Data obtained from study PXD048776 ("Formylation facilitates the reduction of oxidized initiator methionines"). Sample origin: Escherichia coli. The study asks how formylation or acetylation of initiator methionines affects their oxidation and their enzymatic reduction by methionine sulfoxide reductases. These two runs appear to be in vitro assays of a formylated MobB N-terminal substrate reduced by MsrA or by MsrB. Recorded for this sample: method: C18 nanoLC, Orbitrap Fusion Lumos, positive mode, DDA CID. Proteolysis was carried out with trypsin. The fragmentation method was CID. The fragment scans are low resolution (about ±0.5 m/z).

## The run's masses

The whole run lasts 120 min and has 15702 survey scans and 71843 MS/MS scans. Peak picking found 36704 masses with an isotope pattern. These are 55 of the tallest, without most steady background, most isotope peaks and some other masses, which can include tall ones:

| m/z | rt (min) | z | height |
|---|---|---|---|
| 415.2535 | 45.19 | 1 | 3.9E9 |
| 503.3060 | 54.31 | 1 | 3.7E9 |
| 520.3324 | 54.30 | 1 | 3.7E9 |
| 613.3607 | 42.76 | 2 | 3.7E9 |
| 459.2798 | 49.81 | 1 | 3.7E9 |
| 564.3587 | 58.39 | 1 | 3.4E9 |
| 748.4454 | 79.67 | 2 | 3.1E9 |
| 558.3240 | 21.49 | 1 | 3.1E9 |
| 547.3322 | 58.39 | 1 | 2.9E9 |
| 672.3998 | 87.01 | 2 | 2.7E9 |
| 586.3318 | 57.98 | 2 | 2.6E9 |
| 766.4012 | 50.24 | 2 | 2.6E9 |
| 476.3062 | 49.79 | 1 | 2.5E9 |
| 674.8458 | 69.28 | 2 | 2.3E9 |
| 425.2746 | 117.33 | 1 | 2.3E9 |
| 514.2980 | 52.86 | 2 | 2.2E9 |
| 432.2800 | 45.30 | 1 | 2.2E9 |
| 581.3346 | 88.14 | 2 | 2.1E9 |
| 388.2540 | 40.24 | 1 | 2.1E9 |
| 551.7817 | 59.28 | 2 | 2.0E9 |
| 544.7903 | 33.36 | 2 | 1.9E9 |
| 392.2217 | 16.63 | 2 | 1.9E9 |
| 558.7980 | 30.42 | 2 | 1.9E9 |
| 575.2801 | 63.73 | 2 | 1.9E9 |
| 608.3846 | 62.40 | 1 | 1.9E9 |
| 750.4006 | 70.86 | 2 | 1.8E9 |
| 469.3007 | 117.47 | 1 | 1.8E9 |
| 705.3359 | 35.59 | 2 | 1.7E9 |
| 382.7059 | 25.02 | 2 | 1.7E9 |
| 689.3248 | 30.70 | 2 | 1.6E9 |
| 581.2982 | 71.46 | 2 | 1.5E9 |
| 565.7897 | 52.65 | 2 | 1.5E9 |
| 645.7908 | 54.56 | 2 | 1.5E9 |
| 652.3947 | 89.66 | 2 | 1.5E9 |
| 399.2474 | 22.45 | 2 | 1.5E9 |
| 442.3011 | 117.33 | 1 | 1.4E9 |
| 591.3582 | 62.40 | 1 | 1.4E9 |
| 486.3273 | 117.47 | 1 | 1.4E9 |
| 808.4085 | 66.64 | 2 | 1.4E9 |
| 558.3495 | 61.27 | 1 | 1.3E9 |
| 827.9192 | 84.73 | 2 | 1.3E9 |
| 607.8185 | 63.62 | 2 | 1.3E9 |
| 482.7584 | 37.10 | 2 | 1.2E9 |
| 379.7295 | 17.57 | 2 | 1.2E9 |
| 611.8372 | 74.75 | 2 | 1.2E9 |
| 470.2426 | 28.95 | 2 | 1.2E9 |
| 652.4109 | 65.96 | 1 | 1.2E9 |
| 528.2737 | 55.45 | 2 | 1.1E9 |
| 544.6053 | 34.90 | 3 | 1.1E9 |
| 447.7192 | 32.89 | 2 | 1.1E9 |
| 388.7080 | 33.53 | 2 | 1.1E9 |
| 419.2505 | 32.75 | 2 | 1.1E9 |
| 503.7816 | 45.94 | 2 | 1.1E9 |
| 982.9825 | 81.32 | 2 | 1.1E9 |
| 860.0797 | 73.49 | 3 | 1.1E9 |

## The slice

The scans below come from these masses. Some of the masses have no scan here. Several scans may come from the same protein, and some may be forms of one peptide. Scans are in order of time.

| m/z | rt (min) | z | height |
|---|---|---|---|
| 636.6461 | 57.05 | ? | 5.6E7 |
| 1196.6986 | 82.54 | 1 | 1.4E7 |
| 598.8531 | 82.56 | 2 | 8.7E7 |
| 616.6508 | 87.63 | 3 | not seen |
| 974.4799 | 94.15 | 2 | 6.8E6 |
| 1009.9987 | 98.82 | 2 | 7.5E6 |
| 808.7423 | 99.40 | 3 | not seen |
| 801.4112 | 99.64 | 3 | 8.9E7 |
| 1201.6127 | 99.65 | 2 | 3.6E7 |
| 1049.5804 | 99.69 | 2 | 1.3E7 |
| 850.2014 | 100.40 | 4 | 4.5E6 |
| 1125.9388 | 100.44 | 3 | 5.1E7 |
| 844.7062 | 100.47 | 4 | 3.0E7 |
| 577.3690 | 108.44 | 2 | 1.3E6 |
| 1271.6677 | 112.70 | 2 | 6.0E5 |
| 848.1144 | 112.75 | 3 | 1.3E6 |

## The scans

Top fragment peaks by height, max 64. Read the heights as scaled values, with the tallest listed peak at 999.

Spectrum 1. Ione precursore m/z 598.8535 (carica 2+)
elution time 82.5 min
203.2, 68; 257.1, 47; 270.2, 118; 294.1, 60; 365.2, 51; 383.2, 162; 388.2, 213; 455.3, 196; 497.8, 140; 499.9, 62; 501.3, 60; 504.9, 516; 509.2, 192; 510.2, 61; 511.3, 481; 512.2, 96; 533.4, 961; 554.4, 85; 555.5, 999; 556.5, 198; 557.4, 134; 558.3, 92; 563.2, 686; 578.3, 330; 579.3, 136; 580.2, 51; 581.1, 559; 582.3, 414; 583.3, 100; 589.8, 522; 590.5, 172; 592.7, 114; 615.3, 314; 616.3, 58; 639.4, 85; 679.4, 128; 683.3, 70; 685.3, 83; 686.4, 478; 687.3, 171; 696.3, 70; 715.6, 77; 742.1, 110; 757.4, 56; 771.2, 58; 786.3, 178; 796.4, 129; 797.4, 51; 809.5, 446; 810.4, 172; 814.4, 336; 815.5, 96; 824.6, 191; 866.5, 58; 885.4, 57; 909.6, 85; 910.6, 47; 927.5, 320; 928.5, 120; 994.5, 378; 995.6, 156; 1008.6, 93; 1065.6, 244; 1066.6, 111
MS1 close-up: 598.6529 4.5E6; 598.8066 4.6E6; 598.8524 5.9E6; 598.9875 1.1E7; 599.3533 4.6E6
Leading candidate: VAVLGAAGGIGQAL
P(correct): 99%
Fragment annotation:
ion	m/z
y2	203.2
y4	388.2
y5	501.3
y6	558.3
y7	615.3
y8	686.4
y9	757.4
y10	814.4
y11	927.5
b3	270.2
b4	383.2
b6	511.3
b8	639.4
b9	696.3
b10	809.5
b11	866.5
b12	994.5
b13	1065.6
y10-18	796.4
b4-18	365.2
a7	554.4
prec-18^2	589.8
b6 iso1	512.2
y7 iso1	616.3
y8 iso1	687.3
b10 iso1	810.4
y10 iso1	815.5
y11 iso1	928.5
b12 iso1	995.6
b13 iso1	1066.6

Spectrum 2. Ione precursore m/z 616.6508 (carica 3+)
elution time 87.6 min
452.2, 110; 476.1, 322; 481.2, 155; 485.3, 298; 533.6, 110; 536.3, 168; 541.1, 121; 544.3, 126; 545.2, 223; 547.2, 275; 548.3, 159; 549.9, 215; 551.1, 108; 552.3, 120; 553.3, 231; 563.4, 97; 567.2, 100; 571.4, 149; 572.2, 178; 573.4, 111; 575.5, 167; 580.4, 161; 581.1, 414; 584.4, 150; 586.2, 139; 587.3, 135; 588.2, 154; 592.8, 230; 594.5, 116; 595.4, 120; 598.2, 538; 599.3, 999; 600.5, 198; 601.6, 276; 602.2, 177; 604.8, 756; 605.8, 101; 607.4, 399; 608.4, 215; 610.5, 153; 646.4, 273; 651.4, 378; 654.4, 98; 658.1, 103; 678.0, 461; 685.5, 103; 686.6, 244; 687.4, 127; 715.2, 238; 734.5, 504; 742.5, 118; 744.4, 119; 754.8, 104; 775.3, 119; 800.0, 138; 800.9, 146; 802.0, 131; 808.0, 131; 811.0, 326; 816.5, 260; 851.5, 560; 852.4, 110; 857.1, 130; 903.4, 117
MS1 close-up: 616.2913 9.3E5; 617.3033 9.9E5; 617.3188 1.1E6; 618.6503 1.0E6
Leading candidate: QVPGVSFTEQEVADLTK
P(correct): 99%
Fragment annotation:
ion	m/z
y4	476.1
y5	547.2
y6	646.4
y7	775.3
y8	903.4
y8^2	452.2
y10^2	567.2
y15^2	811.0
b5	481.2
b7	715.2
b8	816.5
b12^2	651.4
b14^2	744.4
b15^2	800.9
b16^2	851.5
b13-18^2	678.0

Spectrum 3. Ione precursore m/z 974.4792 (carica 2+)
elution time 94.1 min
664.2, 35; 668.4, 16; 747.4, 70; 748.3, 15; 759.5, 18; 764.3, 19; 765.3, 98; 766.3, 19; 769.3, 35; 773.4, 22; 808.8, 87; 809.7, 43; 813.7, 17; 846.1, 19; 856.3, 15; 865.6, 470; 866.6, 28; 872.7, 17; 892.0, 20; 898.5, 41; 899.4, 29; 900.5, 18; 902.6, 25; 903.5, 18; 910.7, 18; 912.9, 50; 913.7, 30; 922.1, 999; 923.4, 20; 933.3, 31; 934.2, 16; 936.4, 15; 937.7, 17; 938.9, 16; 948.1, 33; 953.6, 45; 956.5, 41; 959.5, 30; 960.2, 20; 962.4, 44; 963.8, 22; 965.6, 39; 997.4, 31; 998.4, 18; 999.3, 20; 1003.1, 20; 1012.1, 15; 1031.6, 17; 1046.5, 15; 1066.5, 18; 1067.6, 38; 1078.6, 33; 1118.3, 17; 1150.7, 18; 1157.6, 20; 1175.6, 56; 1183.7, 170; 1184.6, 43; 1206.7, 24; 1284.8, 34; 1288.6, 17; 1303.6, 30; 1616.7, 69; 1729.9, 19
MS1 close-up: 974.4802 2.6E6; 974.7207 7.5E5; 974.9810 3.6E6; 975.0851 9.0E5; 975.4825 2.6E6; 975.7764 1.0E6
Leading candidate: GFSGEDATPALEGADVVLIS
P(correct): 90%
Fragment annotation:
ion	m/z
y8	773.4
y9	902.6
y12	1183.7
y13	1284.8
b7	664.2
b8	765.3
b10	933.3
b11	1046.5
b12	1175.6
b14	1303.6
b17	1616.7
b8-18	747.4
prec-18^2	965.6
b8-18 iso1	748.3
b8 iso1	766.3
y9 iso1	903.5
b10 iso1	934.2
y12 iso1	1184.6

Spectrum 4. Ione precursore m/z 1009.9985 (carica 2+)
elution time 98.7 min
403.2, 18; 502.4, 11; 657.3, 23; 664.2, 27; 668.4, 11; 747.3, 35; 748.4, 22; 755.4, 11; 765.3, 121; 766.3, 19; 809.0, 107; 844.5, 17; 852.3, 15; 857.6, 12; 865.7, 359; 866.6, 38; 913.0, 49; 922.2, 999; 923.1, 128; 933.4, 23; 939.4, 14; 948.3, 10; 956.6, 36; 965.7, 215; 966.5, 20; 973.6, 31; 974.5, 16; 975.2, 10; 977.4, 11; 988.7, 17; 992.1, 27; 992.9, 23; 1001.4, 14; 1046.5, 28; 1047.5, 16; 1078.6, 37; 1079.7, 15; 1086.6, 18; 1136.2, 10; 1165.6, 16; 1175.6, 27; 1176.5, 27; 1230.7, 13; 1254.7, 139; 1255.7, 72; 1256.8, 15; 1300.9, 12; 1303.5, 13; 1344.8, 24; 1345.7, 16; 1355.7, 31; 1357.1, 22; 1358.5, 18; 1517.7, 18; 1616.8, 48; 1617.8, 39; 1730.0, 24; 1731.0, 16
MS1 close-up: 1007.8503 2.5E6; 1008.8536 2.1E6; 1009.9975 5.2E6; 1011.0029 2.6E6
Against scan 3, the neutral mass is about 71.04 Da heavier. The peaks in common include that scan's b7, b8, b10, b11, b12 and b17. Shifted by that mass: scan 3's y9 to 973.6 (y10 here), y12 to 1254.7 (y13 here), y13 to 1355.7 (y14 here).
Leading candidate: GFSGEDATPALEGADVVLISA
P(correct): 90%
Fragment annotation:
ion	m/z
y4	403.2
y5	502.4
y10	973.6
y13	1254.7
y14	1355.7
b7	664.2
b8	765.3
b10	933.4
b11	1046.5
b12	1175.6
b16	1517.7
b17	1616.8
b18	1730.0
b8-18	747.3
b8-18 iso1	748.4
b8 iso1	766.3
y10 iso1	974.5
b11 iso1	1047.5
y13 iso1	1255.7
b17 iso1	1617.8
b18 iso1	1731.0

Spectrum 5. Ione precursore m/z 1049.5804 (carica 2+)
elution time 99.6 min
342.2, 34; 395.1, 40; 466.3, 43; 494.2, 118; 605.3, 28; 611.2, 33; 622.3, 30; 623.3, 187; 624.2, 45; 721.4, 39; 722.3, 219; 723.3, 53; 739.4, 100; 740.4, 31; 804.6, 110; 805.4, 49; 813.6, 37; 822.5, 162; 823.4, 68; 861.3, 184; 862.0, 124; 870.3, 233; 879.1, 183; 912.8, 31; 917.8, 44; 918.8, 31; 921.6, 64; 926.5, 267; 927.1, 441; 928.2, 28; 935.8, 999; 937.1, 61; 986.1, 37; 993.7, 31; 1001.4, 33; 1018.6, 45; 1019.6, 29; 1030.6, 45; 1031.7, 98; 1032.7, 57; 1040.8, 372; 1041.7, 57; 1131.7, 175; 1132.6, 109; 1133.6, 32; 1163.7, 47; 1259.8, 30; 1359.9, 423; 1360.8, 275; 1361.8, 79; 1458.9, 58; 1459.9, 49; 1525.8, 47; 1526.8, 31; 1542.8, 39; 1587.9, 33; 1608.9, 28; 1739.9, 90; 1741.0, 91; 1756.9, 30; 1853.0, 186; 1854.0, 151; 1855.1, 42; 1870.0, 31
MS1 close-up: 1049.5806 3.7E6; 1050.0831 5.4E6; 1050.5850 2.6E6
Leading candidate: QPGEVEVPVIGGHSGVTILPL
P(correct): 99%
Fragment annotation:
ion	m/z
y3	342.2
y10	993.7
y12	1163.7
y14	1359.9
y15	1458.9
y16	1587.9
y19^2	937.1
b7	739.4
b16	1542.8
b17^2	822.5
b18	1756.9
b18^2	879.1
b19	1870.0
b4-17	395.1
b5-17	494.2
b6-18	622.3
b6-17	623.3
b7-18	721.4
b7-17	722.3
b10-18	1030.6
b10-17	1031.7
b16-17	1525.8
b18-17	1739.9
b19-17	1853.0
b9 or b19^2	935.8
prec-18^2	1040.8
b6-17 iso1	624.2
b7-17 iso1	723.3
b7 iso1	740.4
y14 iso1	1360.8
y15 iso1	1459.9
b16-17 iso1	1526.8
b18-17 iso1	1741.0
b19-17 iso1	1854.0

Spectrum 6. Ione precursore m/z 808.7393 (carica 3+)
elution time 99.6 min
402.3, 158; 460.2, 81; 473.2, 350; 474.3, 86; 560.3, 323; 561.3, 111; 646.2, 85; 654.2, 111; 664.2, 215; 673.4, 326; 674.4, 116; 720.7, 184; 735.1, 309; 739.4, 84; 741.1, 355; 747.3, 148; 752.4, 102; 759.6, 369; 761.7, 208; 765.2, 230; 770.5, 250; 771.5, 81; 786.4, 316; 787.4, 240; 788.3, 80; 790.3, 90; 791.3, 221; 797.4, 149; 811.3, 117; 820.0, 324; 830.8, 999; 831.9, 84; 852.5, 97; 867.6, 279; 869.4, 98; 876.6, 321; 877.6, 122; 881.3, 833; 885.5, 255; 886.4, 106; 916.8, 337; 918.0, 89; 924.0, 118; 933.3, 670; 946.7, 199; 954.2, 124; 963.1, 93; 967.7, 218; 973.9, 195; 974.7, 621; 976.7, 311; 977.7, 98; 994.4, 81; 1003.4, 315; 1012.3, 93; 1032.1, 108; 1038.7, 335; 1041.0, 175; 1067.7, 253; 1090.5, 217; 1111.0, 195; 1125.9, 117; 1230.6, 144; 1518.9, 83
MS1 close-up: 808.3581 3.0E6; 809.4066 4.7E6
Against scan 4, the neutral mass is about 405.21 Da heavier. Recurring here: that scan's b7, b8 and b10.
Leading candidate: GFSGEDATPALEGADVVLISAGVAR + a sodium ion in place of a proton (+21.982 Da) (site open)
P(correct): 90%
Fragment annotation:
ion	m/z
y4	402.3
y5	473.2
y6	560.3
y7	673.4
y8	786.4
y9	885.5
y17^2	830.8
y18^2	881.3
y19^2	916.8
y20^2	973.9
y21^2	1038.7
y23^2	1111.0
b7	664.2
b8	765.2
b10	933.3
b15^2	720.7
b16^2	770.5
b17^2	820.0
b18^2	876.6
b20^2	976.7
b22^2	1041.0
b23^2	1090.5
b5-18	460.2
b7-18	646.2
b8-18	747.3
b19-18^2	924.0
b18-18^2 or y9-18	867.6
y5 iso1	474.3
y6 iso1	561.3
y7 iso1	674.4
y9 iso1	886.4

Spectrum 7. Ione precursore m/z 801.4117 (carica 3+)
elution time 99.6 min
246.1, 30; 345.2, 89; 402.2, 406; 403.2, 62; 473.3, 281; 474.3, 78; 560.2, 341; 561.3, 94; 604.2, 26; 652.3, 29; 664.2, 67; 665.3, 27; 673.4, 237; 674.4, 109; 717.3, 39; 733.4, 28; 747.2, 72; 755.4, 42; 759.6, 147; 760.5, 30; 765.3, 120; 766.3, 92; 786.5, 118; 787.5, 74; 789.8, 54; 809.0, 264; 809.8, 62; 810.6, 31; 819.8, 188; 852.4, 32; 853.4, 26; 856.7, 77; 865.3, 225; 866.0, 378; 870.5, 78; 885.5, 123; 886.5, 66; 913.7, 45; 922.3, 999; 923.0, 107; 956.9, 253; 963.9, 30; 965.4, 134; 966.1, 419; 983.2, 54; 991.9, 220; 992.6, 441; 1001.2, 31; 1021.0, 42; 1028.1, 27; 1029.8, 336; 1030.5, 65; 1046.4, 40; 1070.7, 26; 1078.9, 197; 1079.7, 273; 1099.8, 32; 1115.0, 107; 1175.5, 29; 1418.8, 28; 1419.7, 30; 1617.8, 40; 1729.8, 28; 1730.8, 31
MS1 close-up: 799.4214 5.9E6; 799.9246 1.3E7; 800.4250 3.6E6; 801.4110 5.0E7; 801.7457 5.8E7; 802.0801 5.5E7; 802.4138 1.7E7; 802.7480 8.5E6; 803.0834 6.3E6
Relative to scan 6, this peptide measures about 21.98 Da lighter. Shared peaks include that scan's b7, b8, y4, y5, y6, y7, y8 and y9. Shifted by that mass, divided by the ion's charge: scan 6's b16^2 to 759.6, b17^2 to 809.0, b18^2 to 865.3, b20^2 to 965.4, b22^2 to 1029.8.
Leading candidate: GFSGEDATPALEGADVVLISAGVAR
P(correct): 99%
Fragment annotation:
ion	m/z
y2	246.1
y3	345.2
y4	402.2
y5	473.3
y6	560.2
y7	673.4
y8	786.5
y9	885.5
y17^2	819.8
y18^2	870.5
b7	664.2
b8	765.3
b11	1046.4
b12	1175.5
b14^2	652.3
b16^2	759.6
b17^2	809.0
b18	1729.8
b18^2	865.3
b19^2	922.3
b20^2	965.4
b21^2	1001.2
b22^2	1029.8
b23^2	1078.9
b24^2	1115.0
b8-18	747.2
b21-18^2	991.9
b20-18^2 or b20-17^2	956.9
y4 iso1	403.2
y5 iso1	474.3
y6 iso1	561.3
b7 iso1	665.3
y7 iso1	674.4
y8 iso1	787.5
y9 iso1	886.5
b18 iso1	1730.8

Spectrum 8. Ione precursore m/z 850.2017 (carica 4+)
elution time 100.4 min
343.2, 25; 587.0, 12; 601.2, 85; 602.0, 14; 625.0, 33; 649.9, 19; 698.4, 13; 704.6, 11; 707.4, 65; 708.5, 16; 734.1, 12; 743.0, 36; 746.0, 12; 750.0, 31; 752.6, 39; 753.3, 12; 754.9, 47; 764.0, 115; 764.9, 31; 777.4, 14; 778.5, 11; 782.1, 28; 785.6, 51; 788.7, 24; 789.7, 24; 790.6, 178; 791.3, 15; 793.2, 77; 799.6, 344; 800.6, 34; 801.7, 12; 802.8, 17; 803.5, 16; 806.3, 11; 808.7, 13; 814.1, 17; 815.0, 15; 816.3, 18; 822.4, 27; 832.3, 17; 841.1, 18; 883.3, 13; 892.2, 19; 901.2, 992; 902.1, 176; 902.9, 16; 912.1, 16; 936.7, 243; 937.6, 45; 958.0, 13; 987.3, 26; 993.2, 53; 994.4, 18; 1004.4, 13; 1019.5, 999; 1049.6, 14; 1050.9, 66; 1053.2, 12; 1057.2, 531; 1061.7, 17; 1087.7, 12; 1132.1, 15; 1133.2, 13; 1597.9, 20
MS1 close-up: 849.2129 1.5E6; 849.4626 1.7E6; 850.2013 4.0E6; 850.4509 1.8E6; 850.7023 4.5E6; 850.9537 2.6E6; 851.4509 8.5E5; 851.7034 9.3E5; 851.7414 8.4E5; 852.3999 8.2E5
Leading candidate: TQLPSGSELSLYDIAPVTPGVAVDLSHIPTAVK, carrying a sodium ion in place of a proton (+21.982 Da) at an undetermined site
P(correct): 40%
Next best: anything else - 60%
Fragment annotation:
ion	m/z
y15^2	752.6
y18^2	901.2
y18^3	601.2
y19^2	936.7
y19^3	625.0
y20^2	993.2
y23^3	793.2
y30^3	1019.5
y31^3	1057.2
b3	343.2
b8	822.4
b13^2	707.4
b14^2	764.0
b15^2	799.6
b15-18^2	790.6

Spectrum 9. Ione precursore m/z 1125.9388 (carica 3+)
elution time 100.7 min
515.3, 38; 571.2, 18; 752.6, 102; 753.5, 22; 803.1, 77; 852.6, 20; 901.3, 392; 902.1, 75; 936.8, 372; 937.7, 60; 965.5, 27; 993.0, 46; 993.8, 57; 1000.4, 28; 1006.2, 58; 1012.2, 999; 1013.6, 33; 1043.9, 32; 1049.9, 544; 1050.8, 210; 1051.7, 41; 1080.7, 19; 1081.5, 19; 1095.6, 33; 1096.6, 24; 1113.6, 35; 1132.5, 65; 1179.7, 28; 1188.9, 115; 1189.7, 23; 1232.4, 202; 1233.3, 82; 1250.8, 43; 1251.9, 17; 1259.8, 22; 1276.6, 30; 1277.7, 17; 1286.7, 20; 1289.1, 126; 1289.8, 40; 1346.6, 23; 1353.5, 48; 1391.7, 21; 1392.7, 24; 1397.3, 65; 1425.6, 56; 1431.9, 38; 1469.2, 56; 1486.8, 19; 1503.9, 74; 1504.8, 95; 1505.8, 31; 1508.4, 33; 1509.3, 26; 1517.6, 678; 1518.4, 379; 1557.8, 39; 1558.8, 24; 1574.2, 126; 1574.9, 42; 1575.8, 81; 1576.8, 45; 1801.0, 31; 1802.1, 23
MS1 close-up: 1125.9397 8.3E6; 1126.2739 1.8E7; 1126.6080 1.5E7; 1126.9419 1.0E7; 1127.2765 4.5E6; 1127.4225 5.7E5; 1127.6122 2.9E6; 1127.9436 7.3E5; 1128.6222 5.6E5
Leading candidate: TQLPSGSELSLYDIAPVTPGVAVDLSHIPTAVK
P(correct): 99%
Fragment annotation:
ion	m/z
y5	515.3
y9	965.5
y10	1080.7
y11	1179.7
y12	1250.8
y15	1503.9
y15^2	752.6
y16^2	803.1
y18	1801.0
y18^2	901.3
y19^2	936.8
y20^2	993.0
y22^2	1132.5
y23^2	1188.9
y24^2	1232.4
y25^2	1289.1
y26^2	1353.5
y28^2	1425.6
y30^2	1517.6
y30^3	1012.2
y31^2	1574.2
y31^3	1049.9
b10	1000.4
b11	1113.6
b12	1276.6
b13	1391.7
b14	1504.8
b15	1575.8
b11-18	1095.6
b15-18	1557.8
y12 iso1	1251.9
b12 iso1	1277.7
b14 iso1	1505.8
b15 iso1	1576.8
y18 iso1	1802.1

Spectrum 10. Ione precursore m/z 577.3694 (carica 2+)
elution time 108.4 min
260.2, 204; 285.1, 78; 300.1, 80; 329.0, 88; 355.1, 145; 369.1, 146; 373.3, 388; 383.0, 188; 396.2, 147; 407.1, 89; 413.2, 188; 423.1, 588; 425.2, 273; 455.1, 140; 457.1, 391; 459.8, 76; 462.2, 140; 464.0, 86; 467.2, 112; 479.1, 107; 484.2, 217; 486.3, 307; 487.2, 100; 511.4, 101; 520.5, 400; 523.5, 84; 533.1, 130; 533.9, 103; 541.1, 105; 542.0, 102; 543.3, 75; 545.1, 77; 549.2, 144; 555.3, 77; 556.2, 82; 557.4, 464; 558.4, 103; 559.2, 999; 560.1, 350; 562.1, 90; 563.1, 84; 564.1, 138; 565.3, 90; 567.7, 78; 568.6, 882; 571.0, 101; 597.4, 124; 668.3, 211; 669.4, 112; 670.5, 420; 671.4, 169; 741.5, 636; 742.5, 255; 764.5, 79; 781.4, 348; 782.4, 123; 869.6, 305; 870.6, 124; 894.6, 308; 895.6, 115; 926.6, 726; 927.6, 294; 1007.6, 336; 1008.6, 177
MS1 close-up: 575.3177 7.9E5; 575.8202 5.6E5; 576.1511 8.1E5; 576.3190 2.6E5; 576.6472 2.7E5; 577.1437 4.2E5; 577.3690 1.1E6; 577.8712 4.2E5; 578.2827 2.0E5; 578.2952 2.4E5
Leading candidate: GGIGQALALLLK
P(correct): 99%
Fragment annotation:
ion	m/z
y2	260.2
y3	373.3
y4	486.3
y5	557.4
y6	670.5
y7	741.5
y8	869.6
y9	926.6
y9^2	464.0
y10^2	520.5
b4	285.1
b5	413.2
b6	484.2
b7	597.4
b8	668.3
b9	781.4
b10	894.6
b11	1007.6
b5-17	396.2
b6-17	467.2
b9-17	764.5
prec-18^2	568.6
y4 iso1	487.2
y5 iso1	558.4
b8 iso1	669.4
y6 iso1	671.4
y7 iso1	742.5
b9 iso1	782.4
y8 iso1	870.6
b10 iso1	895.6
y9 iso1	927.6
b11 iso1	1008.6

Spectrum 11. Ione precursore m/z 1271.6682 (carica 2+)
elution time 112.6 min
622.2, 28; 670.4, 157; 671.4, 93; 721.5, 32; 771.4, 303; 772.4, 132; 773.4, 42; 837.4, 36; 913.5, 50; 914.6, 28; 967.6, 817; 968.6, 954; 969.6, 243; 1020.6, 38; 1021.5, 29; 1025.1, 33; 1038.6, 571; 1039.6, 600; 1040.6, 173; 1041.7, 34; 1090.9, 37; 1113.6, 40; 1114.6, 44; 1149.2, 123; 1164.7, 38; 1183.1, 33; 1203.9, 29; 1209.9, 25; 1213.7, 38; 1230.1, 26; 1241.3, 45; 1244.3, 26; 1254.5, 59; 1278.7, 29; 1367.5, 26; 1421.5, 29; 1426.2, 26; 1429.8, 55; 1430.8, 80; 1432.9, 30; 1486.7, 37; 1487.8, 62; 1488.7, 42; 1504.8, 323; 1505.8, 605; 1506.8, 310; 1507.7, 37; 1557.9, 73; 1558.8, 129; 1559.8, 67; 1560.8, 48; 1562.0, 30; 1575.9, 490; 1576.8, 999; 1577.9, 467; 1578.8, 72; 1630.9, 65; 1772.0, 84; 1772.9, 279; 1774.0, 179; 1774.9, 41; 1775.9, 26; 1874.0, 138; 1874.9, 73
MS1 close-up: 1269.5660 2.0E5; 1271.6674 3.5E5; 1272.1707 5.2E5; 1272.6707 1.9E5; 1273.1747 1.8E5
Compared with scan 9, this peptide measures about 833.47 Da lighter. The peaks in common include that scan's b11, b14 and b15. Shifted by that mass: that scan's y15 to 670.4 (y7 here), y18 to 967.6 (y10 here).
Leading candidate: TQLPSGSELSLYDIAPVTPGVAVDL
P(correct): 90%
Fragment annotation:
ion	m/z
y7	670.4
y8	771.4
y10	967.6
y11	1038.6
y14	1429.8
b7	671.4
b9	913.5
b11	1113.6
b14	1504.8
b15	1575.9
b17	1772.0
y11-18	1020.6
b14-18	1486.7
b14-17	1487.8
b15-18	1557.9
b15-17	1558.8
b9 iso1	914.6
y11-18 iso1	1021.5
b14-17 iso1	1488.7
b15-17 iso1	1559.8

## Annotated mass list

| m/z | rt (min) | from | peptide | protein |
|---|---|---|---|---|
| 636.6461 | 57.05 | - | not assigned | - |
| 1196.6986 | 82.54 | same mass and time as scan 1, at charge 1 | VAVLGAAGGIGQAL | mdh |
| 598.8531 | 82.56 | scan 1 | VAVLGAAGGIGQAL | mdh |
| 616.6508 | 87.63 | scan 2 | QVPGVSFTEQEVADLTK | mdh |
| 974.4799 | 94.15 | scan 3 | GFSGEDATPALEGADVVLIS | mdh |
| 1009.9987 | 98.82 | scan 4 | GFSGEDATPALEGADVVLISA | mdh |
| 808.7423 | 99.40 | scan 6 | GFSGEDATPALEGADVVLISAGVAR with a sodium ion in place of a proton (+21.982 Da) (unlocalised) | mdh |
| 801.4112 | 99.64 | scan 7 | GFSGEDATPALEGADVVLISAGVAR | mdh |
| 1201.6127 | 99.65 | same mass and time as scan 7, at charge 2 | GFSGEDATPALEGADVVLISAGVAR | mdh |
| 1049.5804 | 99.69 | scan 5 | QPGEVEVPVIGGHSGVTILPL | mdh |
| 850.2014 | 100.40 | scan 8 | TQLPSGSELSLYDIAPVTPGVAVDLSHIPTAVK with a sodium ion in place of a proton (+21.982 Da) (unlocalised) (only a guess) | mdh, if the peptide is right |
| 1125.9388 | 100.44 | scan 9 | TQLPSGSELSLYDIAPVTPGVAVDLSHIPTAVK | mdh |
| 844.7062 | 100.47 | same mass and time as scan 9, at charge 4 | TQLPSGSELSLYDIAPVTPGVAVDLSHIPTAVK | mdh |
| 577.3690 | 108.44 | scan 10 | GGIGQALALLLK | mdh |
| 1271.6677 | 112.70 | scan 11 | TQLPSGSELSLYDIAPVTPGVAVDL | mdh |
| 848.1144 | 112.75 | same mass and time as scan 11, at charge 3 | TQLPSGSELSLYDIAPVTPGVAVDL | mdh |

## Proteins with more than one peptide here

- Scans 1, 2, 3, 4, 5, 6, 7, 9, 10 and 11: 9 peptides of Malate dehydrogenase (mdh, P61891). These scans cover residues 3-54, 57-81, 165-185 and 188-204 of its 312 residues. Scan 8 may belong here too.